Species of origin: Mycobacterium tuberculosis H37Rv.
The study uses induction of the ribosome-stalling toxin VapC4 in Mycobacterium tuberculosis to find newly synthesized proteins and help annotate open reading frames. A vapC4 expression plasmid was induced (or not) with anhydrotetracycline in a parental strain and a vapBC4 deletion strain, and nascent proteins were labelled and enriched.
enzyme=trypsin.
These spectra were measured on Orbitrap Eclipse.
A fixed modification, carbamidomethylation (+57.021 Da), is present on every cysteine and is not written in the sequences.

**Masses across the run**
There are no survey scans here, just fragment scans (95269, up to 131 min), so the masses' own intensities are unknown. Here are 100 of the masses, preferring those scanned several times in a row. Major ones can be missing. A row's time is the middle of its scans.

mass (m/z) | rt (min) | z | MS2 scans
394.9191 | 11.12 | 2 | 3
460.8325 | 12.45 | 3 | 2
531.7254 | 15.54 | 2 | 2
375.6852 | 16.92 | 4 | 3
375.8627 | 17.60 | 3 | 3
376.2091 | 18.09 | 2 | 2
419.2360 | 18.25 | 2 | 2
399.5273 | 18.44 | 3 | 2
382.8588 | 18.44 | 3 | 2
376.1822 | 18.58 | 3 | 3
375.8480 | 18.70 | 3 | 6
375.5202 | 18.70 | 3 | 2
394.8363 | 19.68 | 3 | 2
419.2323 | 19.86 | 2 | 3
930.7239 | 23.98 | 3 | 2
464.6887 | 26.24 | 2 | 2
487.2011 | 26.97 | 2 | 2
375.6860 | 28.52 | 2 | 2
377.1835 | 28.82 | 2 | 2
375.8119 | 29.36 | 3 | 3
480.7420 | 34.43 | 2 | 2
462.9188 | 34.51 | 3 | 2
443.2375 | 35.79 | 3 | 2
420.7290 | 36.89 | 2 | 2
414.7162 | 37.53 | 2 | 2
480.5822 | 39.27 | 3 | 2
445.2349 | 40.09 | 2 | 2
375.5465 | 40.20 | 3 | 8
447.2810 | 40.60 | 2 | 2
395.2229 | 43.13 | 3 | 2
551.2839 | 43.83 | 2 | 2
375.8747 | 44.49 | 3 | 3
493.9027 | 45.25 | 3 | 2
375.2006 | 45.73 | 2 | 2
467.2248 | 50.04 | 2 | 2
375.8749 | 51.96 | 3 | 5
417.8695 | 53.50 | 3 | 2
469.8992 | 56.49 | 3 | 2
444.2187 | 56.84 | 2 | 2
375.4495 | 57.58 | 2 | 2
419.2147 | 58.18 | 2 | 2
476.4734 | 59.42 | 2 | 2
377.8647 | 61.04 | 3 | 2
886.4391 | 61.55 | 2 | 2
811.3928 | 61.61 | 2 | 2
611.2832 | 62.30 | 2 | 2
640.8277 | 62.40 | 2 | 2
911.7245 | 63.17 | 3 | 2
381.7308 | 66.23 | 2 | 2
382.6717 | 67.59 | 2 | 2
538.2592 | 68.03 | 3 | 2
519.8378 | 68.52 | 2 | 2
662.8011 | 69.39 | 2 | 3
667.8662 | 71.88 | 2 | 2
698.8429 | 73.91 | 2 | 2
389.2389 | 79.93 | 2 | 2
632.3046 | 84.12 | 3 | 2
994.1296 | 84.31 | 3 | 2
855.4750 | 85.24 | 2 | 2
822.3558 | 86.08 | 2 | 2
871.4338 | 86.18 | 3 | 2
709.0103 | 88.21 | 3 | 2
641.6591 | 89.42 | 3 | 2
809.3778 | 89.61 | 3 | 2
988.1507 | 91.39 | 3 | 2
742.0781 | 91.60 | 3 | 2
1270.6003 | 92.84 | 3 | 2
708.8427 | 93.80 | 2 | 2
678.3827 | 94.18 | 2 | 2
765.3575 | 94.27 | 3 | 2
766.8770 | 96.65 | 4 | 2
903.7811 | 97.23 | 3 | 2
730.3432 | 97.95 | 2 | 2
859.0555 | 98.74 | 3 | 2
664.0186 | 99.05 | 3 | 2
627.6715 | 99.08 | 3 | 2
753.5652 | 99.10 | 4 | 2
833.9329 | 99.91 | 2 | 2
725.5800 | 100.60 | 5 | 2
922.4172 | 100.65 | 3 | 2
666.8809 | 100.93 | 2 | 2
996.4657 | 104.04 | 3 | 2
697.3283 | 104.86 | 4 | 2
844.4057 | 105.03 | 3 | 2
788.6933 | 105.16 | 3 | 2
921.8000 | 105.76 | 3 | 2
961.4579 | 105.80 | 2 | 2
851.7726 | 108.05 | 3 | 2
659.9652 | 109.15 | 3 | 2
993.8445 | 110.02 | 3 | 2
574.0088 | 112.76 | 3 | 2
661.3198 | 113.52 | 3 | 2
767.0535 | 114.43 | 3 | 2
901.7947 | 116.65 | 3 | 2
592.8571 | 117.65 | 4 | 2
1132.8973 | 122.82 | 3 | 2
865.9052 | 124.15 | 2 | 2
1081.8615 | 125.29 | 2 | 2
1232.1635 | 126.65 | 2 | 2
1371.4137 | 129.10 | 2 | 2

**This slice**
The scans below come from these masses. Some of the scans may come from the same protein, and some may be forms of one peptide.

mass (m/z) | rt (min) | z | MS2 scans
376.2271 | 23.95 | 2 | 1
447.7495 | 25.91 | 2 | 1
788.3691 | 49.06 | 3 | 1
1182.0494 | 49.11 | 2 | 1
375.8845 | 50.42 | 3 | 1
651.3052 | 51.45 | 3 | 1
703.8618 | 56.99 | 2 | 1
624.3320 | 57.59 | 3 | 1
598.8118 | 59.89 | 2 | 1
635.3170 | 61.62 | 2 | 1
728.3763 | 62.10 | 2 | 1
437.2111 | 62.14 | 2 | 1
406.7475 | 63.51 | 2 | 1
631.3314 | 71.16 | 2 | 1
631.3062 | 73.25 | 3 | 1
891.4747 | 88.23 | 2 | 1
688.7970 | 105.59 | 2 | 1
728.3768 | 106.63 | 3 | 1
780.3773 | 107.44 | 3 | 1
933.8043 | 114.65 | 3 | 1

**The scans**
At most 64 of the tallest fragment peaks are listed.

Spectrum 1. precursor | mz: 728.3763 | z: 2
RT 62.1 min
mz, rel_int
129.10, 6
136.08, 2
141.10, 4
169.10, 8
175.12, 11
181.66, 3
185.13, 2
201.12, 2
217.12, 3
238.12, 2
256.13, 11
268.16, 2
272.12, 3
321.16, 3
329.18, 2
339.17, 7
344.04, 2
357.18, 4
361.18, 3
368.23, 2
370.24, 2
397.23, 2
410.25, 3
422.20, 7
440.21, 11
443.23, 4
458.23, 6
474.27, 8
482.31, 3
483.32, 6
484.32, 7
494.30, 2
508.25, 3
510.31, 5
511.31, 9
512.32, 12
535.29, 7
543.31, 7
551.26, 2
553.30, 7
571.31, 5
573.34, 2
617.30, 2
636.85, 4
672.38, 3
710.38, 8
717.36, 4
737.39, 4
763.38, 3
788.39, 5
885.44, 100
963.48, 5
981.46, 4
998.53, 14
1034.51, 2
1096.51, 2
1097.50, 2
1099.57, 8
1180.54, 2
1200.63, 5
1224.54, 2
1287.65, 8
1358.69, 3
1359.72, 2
First choice: PASTTLPAGADLADR
Chance of being right: 0.99
Protein: Beta-lactamase (blaC, P9WKD3)
Fragment annotation: 141.10 (a2), 169.10 (b2), 175.12 (y1), 185.13 (LA internal), 238.12 (b3-H2O), 256.13 (b3), 339.17 (b4-H2O), 357.18 (b4), 361.18 (y3), 440.21 (b5-H2O), 443.23 (y9++), 458.23 (b5), 474.27 (y4), 543.31 (a6), 553.30 (b6-H2O), 571.31 (b6), 717.36 (y7), 788.39 (y8), 885.44 (y9), 998.53 (y10), 1099.57 (y11), 1200.63 (y12), 1287.65 (y13), 1358.69 (y14)

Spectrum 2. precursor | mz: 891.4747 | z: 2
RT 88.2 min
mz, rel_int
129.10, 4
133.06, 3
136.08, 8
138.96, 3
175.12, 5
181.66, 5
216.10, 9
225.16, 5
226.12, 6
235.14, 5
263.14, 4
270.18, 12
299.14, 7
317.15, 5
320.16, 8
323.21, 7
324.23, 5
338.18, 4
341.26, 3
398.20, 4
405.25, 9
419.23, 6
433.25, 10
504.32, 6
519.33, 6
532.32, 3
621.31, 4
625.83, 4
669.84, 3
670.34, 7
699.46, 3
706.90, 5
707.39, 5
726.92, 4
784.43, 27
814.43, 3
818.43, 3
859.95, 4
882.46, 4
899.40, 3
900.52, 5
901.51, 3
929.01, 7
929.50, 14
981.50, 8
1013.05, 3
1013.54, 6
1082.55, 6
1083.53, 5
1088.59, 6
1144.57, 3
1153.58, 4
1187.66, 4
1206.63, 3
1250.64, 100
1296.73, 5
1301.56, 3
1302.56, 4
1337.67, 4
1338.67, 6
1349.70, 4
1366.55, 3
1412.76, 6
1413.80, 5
First choice: LGVYVPATGTTAAIEYR
Chance of being right: 0.99
Protein: Beta-lactamase (blaC, P9WKD3)
Fragment annotation: 136.08 (imm. Y), 175.12 (y1), 270.18 (b3), 320.16 (GVY internal), 338.18 (y2), 405.25 (a4), 419.23 (GVYV internal), 433.25 (b4), 504.32 (a5), 532.32 (b5), 625.83 (y12++), 882.46 (precursor-H2O++), 981.50 (y9), 1082.55 (y10), 1153.58 (y11), 1250.64 (y12), 1349.70 (y13)

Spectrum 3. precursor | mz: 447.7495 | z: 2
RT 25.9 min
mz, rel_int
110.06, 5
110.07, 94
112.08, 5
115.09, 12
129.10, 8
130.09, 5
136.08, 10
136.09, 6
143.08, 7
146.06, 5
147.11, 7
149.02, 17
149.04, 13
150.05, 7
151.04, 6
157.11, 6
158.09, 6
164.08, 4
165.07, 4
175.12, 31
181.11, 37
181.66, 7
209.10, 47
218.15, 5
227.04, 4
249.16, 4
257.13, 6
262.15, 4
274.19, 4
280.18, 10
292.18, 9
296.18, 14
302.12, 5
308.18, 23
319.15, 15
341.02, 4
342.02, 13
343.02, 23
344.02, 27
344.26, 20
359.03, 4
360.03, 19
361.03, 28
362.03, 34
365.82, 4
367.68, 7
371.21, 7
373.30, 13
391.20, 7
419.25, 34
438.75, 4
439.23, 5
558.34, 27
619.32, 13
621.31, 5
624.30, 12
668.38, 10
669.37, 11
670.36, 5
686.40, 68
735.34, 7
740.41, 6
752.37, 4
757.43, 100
First choice: HAQGLNVR
Chance of being right: 0.99
Protein: Conserved protein (Rv0791c, I6X9T8)
Fragment annotation: 110.07 (imm. H), 157.11 (y1-H2O), 158.09 (y1-NH3), 175.12 (y1), 181.11 (a2), 209.10 (b2), 257.13 (AQG internal), 274.19 (y2), 319.15 (b3-H2O), 371.21 (y3-NH3), 438.75 (precursor-H2O++), 439.23 (precursor-NH3++), 558.34 (y5), 621.31 (b6), 669.37 (y6-NH3), 686.40 (y6), 740.41 (y7-NH3), 757.43 (y7)

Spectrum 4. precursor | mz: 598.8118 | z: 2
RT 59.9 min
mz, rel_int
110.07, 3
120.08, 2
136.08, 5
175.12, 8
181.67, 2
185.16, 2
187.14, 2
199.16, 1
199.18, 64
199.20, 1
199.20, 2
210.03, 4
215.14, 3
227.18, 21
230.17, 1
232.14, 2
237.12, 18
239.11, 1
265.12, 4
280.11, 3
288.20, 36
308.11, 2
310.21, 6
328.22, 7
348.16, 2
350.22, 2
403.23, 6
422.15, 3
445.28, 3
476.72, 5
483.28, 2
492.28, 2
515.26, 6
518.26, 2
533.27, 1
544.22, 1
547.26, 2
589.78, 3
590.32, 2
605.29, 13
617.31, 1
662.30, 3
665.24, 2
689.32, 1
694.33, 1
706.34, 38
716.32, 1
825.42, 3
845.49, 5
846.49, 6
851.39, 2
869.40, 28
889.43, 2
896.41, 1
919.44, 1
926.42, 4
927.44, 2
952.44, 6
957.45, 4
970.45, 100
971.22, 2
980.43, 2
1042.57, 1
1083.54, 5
First choice: LITYTSDDIR
Chance of being right: 0.99
Protein: Beta-lactamase (blaC, P9WKD3)
Fragment annotation: 136.08 (imm. Y), 175.12 (y1), 187.14 (IT-CO internal), 199.18 (a2), 215.14 (IT internal), 227.18 (b2), 237.12 (TY-CO internal), 265.12 (TY internal), 288.20 (y2), 310.21 (b3-H2O), 328.22 (b3), 403.23 (y3), 476.72 (y8-H2O++), 518.26 (y4), 533.27 (y9-H2O++), 605.29 (y5), 706.34 (y6), 851.39 (y7-H2O), 869.40 (y7), 952.44 (y8-H2O), 970.45 (y8), 1083.54 (y9)

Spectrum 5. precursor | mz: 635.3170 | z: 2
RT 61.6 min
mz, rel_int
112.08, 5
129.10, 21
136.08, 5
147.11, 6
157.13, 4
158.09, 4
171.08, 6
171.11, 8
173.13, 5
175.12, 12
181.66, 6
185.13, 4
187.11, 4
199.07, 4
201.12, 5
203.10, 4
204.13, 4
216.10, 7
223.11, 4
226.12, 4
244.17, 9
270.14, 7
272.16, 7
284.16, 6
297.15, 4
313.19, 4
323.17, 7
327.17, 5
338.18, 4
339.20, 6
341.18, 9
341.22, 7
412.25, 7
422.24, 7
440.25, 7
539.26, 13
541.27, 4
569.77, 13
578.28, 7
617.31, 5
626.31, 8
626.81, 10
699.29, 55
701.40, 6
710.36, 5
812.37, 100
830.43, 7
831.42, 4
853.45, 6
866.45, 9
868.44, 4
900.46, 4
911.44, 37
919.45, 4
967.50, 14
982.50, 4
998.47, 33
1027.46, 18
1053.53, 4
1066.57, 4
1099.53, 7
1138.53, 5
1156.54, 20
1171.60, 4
First choice: LGTSVLCNSYR
Chance of being right: 0.99
Protein: Conserved protein (Rv0791c, I6X9T8)
Fragment annotation: 136.08 (imm. Y), 158.09 (y1-NH3), 171.11 (b2), 175.12 (y1), 187.11 (SV internal), 244.17 (a3), 272.16 (b3), 338.18 (y2), 341.18 (b4-H2O), 440.25 (b5-H2O), 539.26 (y4), 569.77 (y10-H2O++), 626.31 (precursor-H2O++), 626.81 (precursor-NH3++), 699.29 (y5), 812.37 (y6), 911.44 (y7), 998.47 (y8), 1099.53 (y9), 1138.53 (y10-H2O), 1156.54 (y10)

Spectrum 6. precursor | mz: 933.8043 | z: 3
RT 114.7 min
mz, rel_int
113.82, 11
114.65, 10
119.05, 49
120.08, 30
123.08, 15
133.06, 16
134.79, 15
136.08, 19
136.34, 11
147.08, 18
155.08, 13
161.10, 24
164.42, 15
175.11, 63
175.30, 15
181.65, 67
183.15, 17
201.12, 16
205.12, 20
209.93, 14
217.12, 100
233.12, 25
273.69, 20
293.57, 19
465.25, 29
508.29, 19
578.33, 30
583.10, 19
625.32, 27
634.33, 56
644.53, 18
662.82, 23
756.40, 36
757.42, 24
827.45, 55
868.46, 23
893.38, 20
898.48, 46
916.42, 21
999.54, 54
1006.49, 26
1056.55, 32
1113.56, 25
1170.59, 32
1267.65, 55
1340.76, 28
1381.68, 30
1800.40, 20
First choice: YSDGTAANLLLADLGGPGGGTAAFTGYLR
Chance of being right: 0.90
Protein: Beta-lactamase (blaC, P9WKD3)
Fragment annotation: 120.08 (imm. F), 136.08 (imm. Y), 155.08 (GP internal), 508.29 (y4), 625.32 (y13-H2O++), 634.33 (y13++), 662.82 (y14++), 756.40 (y6), 827.45 (y7), 898.48 (y8), 999.54 (y9), 1006.49 (b10), 1056.55 (y10), 1113.56 (y11), 1170.59 (y12), 1267.65 (y13), 1381.68 (y15)

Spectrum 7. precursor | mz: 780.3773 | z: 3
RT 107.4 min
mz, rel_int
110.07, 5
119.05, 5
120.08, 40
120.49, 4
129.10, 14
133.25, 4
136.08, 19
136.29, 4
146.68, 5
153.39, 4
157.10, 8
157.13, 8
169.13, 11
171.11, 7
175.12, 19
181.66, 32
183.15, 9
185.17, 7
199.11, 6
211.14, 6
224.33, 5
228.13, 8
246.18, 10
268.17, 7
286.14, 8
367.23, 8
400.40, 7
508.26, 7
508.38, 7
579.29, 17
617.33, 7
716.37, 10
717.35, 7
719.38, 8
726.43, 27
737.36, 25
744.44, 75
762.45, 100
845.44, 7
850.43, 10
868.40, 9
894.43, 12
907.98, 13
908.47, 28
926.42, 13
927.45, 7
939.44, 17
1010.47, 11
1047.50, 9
First choice: AALPAGAASLDAGDFAAMSAAAFDR selected as M+1
Chance of being right: 0.90
Protein: Dethiobiotin synthetase BioD (bioD, P9WPQ5)
Fragment annotation: 120.08 (imm. F), 175.12 (y1), 508.26 (y4), 579.29 (y5), 737.36 (y7), 868.40 (y8), 939.44 (y9), 1010.47 (y10)

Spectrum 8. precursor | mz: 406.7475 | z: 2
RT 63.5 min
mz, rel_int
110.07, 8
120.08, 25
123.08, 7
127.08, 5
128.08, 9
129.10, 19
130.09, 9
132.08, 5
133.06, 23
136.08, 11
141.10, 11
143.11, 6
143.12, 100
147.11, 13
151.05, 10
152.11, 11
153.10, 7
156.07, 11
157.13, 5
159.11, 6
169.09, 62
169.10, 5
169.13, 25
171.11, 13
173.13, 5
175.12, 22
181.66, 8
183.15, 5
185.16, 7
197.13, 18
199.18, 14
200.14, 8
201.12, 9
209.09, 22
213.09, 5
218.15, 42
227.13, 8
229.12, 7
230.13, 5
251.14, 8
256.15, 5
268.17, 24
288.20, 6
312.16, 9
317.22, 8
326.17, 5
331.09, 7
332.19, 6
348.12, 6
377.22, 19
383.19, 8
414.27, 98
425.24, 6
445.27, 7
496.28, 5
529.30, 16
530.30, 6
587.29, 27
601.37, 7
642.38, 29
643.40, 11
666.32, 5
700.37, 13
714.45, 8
First choice: GLLDPVAK
Chance of being right: 0.99
Protein: Tetracyclin repressor-like C-terminal domain-containing protein (Rv0258c, P95215)
Fragment annotation: 129.10 (y1-H2O), 130.09 (y1-NH3), 143.12 (a2), 147.11 (y1), 153.10 (b2-H2O), 171.11 (b2), 200.14 (y2-H2O), 201.12 (y2-NH3), 218.15 (y2), 256.15 (y5-H2O++), 268.17 (PVA internal), 312.16 (DPV internal), 317.22 (y3), 326.17 (LDP internal), 383.19 (DPVA internal), 414.27 (y4), 425.24 (LDPV internal), 496.28 (b5), 529.30 (y5), 642.38 (y6)

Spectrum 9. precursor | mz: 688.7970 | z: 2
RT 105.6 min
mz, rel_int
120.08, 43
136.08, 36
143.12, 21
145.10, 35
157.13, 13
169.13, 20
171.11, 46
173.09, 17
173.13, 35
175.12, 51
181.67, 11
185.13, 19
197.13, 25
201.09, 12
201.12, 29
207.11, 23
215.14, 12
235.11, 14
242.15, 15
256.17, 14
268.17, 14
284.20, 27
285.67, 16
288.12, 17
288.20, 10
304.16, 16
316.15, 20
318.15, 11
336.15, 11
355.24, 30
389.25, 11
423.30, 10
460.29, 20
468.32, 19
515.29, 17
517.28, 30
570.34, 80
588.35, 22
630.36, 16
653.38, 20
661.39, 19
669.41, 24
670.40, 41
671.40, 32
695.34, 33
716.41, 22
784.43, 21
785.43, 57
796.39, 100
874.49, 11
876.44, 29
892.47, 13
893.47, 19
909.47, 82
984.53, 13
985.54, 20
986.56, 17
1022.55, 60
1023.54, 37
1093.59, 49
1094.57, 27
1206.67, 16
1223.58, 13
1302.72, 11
First choice: no reliable match
A peptide near this m/z would explain some peaks: VAAAGFDTMLVTVDVPVAGAR (3+), giving 171.11 (b2), 175.12 (y1), 242.15 (b3), 517.28 (b6), 570.34 (y6), 669.41 (y7), 784.43 (y8)

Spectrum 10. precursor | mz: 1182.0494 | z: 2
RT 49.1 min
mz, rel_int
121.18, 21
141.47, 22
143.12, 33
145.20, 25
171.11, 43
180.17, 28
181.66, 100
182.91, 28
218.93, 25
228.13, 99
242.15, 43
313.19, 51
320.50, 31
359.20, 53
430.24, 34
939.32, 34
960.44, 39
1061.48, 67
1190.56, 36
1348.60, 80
First choice: VAGIAADTGSATGTETGGAGQCAPSR
Chance of being right: 0.90
Protein: Conserved protein (Rv0791c, I6X9T8)
Fragment annotation: 143.12 (a2), 171.11 (b2), 228.13 (b3), 242.15 (AGI internal), 313.19 (AGIA internal), 359.20 (y3), 430.24 (y4), 960.44 (y10), 1061.48 (y11), 1348.60 (y14)

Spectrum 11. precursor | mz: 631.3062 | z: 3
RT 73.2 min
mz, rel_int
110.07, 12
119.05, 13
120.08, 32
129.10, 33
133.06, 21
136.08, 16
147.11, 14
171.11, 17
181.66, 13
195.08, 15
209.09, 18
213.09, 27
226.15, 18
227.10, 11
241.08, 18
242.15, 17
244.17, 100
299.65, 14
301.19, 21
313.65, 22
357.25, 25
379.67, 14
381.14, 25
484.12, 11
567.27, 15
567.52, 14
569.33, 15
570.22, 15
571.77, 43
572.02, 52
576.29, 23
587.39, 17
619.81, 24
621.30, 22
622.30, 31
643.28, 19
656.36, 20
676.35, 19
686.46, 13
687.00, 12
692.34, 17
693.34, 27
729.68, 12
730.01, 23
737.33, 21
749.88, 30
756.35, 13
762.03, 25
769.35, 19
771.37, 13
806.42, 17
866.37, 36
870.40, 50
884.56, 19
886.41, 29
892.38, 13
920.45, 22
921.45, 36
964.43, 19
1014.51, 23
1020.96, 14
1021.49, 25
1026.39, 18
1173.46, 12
First choice: no reliable match

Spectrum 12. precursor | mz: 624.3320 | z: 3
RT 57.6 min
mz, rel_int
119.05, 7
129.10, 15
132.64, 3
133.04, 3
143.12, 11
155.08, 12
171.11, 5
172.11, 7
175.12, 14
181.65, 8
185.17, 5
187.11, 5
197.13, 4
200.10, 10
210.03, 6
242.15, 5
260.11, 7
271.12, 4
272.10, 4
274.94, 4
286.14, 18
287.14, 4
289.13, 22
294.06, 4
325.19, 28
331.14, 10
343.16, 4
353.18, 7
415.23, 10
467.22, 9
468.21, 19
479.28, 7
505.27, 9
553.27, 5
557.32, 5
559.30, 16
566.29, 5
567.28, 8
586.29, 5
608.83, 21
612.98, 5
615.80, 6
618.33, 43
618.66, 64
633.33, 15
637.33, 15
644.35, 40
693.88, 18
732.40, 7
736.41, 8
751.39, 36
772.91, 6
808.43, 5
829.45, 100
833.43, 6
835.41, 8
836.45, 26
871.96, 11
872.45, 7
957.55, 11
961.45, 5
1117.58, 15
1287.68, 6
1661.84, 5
First choice: QAGIDVAVCKPVQTGTAR
Chance of being right: 0.99
Protein: Dethiobiotin synthetase BioD (bioD, P9WPQ5)
Fragment annotation: 133.04 (imm. C(cam)), 143.12 (GI-CO internal), 171.11 (GI internal), 172.11 (a2), 175.12 (y1), 197.13 (PV internal), 200.10 (b2), 242.15 (AGI internal), 260.11 (VC internal), 286.14 (GID internal), 289.13 (CK internal), 325.19 (PVQ internal), 331.14 (AVC internal), 353.18 (b4-NH3), 415.23 (y8++), 467.22 (b5-H2O), 468.21 (b5-NH3), 479.28 (y9++), 505.27 (y5), 559.30 (y10++), 567.28 (b6-NH3), 608.83 (y11++), 618.33 (precursor-H2O+++), 618.66 (precursor-H2O+++ 13C), 633.33 (y6), 637.33 (b7-H2O), 644.35 (y12++), 693.88 (y13++), 732.40 (y7), 751.39 (y14++), 829.45 (y8), 836.45 (y16++), 871.96 (y17++), 957.55 (y9), 1117.58 (y10), 1287.68 (y12)

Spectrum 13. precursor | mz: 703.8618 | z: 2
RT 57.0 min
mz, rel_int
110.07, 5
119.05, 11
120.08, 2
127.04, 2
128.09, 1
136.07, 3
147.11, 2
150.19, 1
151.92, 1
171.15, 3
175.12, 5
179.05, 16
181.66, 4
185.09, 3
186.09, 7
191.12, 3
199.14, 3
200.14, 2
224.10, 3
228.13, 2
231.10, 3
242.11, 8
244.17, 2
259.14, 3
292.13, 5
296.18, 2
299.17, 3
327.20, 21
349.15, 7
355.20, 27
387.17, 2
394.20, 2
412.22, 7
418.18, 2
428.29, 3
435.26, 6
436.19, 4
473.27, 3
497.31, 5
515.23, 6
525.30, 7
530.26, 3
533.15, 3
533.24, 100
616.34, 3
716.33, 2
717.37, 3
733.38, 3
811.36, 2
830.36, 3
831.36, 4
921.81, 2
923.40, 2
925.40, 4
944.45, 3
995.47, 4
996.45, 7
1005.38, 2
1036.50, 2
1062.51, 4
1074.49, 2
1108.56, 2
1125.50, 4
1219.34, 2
First choice: GQIIYDTPATEAK
Chance of being right: 0.90
Protein: Mce-family protein Mce4D (mce4D, I6XHD6)
Fragment annotation: 136.07 (imm. Y), 147.11 (y1), 186.09 (b2), 299.17 (b3), 616.34 (y6), 717.37 (y7), 995.47 (y9), 1108.56 (y10)

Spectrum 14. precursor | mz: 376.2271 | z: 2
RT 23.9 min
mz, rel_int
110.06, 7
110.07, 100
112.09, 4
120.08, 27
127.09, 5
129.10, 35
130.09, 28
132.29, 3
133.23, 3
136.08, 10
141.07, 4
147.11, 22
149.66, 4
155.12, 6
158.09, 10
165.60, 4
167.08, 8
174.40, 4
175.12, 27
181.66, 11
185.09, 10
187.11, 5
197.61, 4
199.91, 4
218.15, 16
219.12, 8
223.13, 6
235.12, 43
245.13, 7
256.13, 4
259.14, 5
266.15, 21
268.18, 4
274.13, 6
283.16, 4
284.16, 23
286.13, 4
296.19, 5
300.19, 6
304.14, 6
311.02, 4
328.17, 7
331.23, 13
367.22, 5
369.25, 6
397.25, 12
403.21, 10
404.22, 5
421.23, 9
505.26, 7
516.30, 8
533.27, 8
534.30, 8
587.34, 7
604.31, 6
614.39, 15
First choice: HPSVLAK
Chance of being right: 0.99
Protein: Conserved protein (Rv0791c, I6X9T8)
Fragment annotation: 110.07 (imm. H), 129.10 (y1-H2O), 130.09 (y1-NH3), 147.11 (y1), 167.08 (PS-H2O internal), 185.09 (PS internal), 187.11 (SV internal), 218.15 (y2), 235.12 (b2), 266.15 (PSV-H2O internal), 284.16 (PSV internal), 300.19 (SVL internal), 304.14 (b3-H2O), 331.23 (y3), 367.22 (precursor-H2O++), 397.25 (PSVL internal), 403.21 (b4-H2O), 421.23 (b4), 516.30 (b5-H2O), 534.30 (b5), 587.34 (b6-H2O), 614.39 (y6)

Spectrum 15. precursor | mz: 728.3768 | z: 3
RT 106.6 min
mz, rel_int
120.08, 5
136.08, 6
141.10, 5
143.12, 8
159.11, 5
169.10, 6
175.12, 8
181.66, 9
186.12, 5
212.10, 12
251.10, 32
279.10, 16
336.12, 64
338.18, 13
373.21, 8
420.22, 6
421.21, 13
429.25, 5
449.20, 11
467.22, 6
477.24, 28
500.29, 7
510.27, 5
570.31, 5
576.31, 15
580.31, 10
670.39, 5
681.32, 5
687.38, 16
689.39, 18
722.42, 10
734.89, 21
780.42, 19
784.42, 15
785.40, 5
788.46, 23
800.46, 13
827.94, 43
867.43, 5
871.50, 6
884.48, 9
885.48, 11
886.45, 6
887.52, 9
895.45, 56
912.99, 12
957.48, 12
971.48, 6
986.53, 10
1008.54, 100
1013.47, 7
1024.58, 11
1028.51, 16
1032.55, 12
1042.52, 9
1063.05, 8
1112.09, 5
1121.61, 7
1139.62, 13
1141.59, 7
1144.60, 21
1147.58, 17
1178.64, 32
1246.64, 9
First choice: APFLAAVEDGALAATQFHPEK
Chance of being right: 0.90
Protein: Imidazole glycerol phosphate synthase subunit HisH (hisH, P9WMM1)
Fragment annotation: 120.08 (imm. F), 141.10 (a2), 169.10 (b2), 373.21 (y3), 429.25 (b4), 500.29 (b5), 510.27 (y4), 670.39 (b7), 785.40 (y6), 886.45 (y7), 957.48 (y8), 971.48 (b10), 1028.51 (y9), 1042.52 (b11), 1141.59 (y10)
Further peaks fit a co-eluting peptide: DYGIIDTVLEYR (2+), giving 175.12 (y1), 279.10 (b2), 336.12 (b3), 338.18 (y2), 449.20 (b4), 467.22 (y3), 580.31 (y4), 780.42 (y6), 895.45 (y7), 1008.54 (y8), 1178.64 (y10)

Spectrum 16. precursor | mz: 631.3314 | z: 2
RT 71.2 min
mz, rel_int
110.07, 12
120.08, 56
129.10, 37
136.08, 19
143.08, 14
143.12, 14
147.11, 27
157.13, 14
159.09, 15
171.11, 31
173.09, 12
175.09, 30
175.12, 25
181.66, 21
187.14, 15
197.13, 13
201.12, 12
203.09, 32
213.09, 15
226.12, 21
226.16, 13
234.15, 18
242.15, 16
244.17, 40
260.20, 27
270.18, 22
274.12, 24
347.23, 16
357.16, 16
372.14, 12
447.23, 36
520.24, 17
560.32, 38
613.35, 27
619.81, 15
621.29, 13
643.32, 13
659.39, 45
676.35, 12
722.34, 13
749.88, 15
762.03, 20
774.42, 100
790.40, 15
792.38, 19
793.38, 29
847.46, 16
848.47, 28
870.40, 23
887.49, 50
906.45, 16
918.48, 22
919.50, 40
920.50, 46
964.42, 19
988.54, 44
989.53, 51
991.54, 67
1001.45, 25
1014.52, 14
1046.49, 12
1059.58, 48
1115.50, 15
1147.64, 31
First choice: MAATLDVISQGR
Chance of being right: 0.99
Protein: Conserved protein (Rv0791c, I6X9T8)
Fragment annotation: 175.09 (a2), 175.12 (y1), 203.09 (b2), 274.12 (b3), 357.16 (b4-H2O), 447.23 (y4), 560.32 (y5), 659.39 (y6), 774.42 (y7), 887.49 (y8), 988.54 (y9), 1059.58 (y10)

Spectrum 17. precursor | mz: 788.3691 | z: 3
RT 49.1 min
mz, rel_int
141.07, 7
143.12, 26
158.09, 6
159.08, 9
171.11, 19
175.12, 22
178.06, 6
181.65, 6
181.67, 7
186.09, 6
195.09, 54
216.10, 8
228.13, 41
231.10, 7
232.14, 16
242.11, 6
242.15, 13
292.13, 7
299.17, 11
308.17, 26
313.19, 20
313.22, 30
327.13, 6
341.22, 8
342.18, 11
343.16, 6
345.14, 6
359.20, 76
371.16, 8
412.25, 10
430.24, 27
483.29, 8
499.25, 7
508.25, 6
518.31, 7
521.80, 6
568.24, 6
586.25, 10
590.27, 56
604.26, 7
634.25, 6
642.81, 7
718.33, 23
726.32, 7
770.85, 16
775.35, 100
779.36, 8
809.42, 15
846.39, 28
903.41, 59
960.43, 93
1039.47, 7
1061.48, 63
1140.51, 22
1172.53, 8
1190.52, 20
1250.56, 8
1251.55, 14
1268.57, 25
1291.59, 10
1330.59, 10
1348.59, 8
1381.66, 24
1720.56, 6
Same neutral mass as scan 10, at another charge and at about the same time. The peaks in common include that scan's b2, b3, y3, y4, y10, y11 and y14.
First choice: VAGIAADTGSATGTETGGAGQCAPSR
Chance of being right: 0.99
Protein: Conserved protein (Rv0791c, I6X9T8)
Fragment annotation: 141.07 (TG-H2O internal), 143.12 (a2), 158.09 (y1-NH3), 159.08 (TG internal), 171.11 (b2), 175.12 (y1), 186.09 (GQ internal), 216.10 (GSA internal), 228.13 (b3), 231.10 (TE internal), 242.15 (AGI internal), 313.19 (AGIA internal), 313.22 (a4), 341.22 (b4), 342.18 (y3-NH3), 345.14 (ADTG internal), 359.20 (y3), 412.25 (b5), 430.24 (y4), 483.29 (b6), 590.27 (y5), 718.33 (y6), 775.35 (y7), 846.39 (y8), 903.41 (y9), 960.43 (y10), 1061.48 (y11), 1172.53 (y12-H2O), 1190.52 (y12), 1330.59 (y14-H2O), 1348.59 (y14)

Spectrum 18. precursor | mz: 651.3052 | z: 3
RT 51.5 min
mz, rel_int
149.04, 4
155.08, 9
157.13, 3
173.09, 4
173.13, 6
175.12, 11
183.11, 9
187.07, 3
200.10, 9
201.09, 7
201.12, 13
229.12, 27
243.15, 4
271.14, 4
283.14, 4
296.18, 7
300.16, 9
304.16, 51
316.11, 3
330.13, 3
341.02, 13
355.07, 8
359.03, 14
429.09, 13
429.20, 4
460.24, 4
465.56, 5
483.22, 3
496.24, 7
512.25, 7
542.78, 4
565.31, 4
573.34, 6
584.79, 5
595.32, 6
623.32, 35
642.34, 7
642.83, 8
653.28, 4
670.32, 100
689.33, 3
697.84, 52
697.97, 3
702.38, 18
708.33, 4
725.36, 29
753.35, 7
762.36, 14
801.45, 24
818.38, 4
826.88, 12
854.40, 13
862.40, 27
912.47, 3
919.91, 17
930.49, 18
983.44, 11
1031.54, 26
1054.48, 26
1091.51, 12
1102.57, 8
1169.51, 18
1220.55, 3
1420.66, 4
First choice: LDAEEPELNRDPPGDER
Chance of being right: 0.99
Protein: Beta-lactamase (blaC, P9WKD3)
Fragment annotation: 155.08 (PG internal), 173.09 (AE-CO internal), 175.12 (y1), 187.07 (DA internal), 201.09 (AE internal), 201.12 (a2), 229.12 (b2), 300.16 (b3), 304.16 (y2), 316.11 (DAE internal), 330.13 (AEE internal), 429.20 (b4), 584.79 (y10++), 670.32 (y6), 689.33 (y12-NH3++), 697.84 (y12++), 725.36 (PELNRD internal), 753.35 (y13-H2O++), 762.36 (y13++), 826.88 (y14++), 862.40 (y15++), 919.91 (y16++)

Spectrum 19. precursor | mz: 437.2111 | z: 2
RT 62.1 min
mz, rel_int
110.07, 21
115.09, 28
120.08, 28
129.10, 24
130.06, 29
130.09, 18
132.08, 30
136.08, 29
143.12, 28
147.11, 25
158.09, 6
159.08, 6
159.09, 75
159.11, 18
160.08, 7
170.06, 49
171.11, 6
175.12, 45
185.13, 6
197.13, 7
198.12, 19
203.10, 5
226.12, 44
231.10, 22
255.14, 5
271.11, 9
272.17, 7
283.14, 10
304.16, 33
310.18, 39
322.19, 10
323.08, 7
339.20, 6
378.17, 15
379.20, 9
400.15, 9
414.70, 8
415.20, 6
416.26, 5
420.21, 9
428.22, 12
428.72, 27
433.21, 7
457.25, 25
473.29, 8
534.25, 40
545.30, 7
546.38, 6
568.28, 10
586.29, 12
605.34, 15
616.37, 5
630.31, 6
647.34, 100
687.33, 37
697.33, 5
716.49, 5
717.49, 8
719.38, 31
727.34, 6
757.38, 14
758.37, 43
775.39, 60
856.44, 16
First choice: no peptide assigned

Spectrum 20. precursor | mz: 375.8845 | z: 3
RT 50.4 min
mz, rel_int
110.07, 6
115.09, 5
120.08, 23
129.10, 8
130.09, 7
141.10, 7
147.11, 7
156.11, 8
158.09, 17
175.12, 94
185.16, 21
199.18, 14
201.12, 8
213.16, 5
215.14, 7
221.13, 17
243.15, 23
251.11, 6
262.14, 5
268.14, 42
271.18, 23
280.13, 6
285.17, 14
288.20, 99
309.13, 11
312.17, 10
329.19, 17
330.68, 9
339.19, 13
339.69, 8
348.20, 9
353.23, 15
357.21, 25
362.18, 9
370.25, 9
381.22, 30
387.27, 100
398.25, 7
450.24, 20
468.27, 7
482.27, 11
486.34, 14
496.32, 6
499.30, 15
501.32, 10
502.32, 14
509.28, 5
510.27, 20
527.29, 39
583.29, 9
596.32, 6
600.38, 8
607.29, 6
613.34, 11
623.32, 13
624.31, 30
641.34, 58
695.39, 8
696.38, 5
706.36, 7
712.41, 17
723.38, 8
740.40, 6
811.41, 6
First choice: LIADLDRPGR
Chance of being right: 0.99
Protein: Dethiobiotin synthetase BioD (bioD, P9WPQ5)
Fragment annotation: 158.09 (y1-NH3), 175.12 (y1), 199.18 (a2), 243.15 (y4++), 312.17 (y3-NH3), 329.19 (y3), 357.21 (y6++), 450.24 (y8++), 468.27 (y4-NH3), 482.27 (LDRP internal), 583.29 (y5-NH3), 696.38 (y6-NH3), 811.41 (y7-NH3)
Further peaks fit a co-eluting peptide: QRLENVVIR (3+), giving 285.17 (b2), 288.20 (y2), 387.27 (y3), 398.25 (b3), 486.34 (y4), 527.29 (b4), 600.38 (y5), 641.34 (b5), 740.40 (b6)

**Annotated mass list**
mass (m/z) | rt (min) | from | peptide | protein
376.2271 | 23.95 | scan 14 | HPSVLAK | Conserved protein (I6X9T8)
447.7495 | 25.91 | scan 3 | HAQGLNVR | Conserved protein (I6X9T8)
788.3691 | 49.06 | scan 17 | VAGIAADTGSATGTETGGAGQCAPSR | Conserved protein (I6X9T8)
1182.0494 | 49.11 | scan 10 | VAGIAADTGSATGTETGGAGQCAPSR | Conserved protein (I6X9T8)
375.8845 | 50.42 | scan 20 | LIADLDRPGR | bioD
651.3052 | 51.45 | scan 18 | LDAEEPELNRDPPGDER | blaC
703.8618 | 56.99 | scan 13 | GQIIYDTPATEAK | mce4D
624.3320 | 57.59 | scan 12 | QAGIDVAVCKPVQTGTAR | bioD
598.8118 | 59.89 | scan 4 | LITYTSDDIR | blaC
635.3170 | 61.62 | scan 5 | LGTSVLCNSYR | Conserved protein (I6X9T8)
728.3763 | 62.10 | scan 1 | PASTTLPAGADLADR | blaC
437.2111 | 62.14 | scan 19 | unlabelled | -
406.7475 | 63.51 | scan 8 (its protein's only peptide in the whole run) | GLLDPVAK | Tetracyclin repressor-like C-terminal domain-containing protein (P95215) (rests on one peptide)
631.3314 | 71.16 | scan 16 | MAATLDVISQGR | Conserved protein (I6X9T8)
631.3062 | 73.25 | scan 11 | unlabelled | -
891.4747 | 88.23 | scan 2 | LGVYVPATGTTAAIEYR | blaC
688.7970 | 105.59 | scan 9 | unlabelled | -
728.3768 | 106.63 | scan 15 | APFLAAVEDGALAATQFHPEK | hisH
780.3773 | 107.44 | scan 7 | AALPAGAASLDAGDFAAMSAAAFDR selected as M+1 | bioD
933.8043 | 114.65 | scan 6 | YSDGTAANLLLADLGGPGGGTAAFTGYLR | blaC

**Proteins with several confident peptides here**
- Scans 1, 2, 4, 6 and 18: 5 peptides of Beta-lactamase (blaC, P9WKD3). These scans cover residues 33-47, 59-75, 106-115, 141-169 and 178-194 of its 307 residues.
- Scans 3, 5, 10, 14, 16 and 17: 5 peptides of Conserved protein (Rv0791c, I6X9T8). These scans cover residues 60-85, 108-137 and 226-233 of its 347 residues.
- Scans 7, 12 and 20: 3 peptides of Dethiobiotin synthetase BioD (bioD, P9WPQ5). These scans cover residues 28-45, 94-103 and 194-218 of its 226 residues.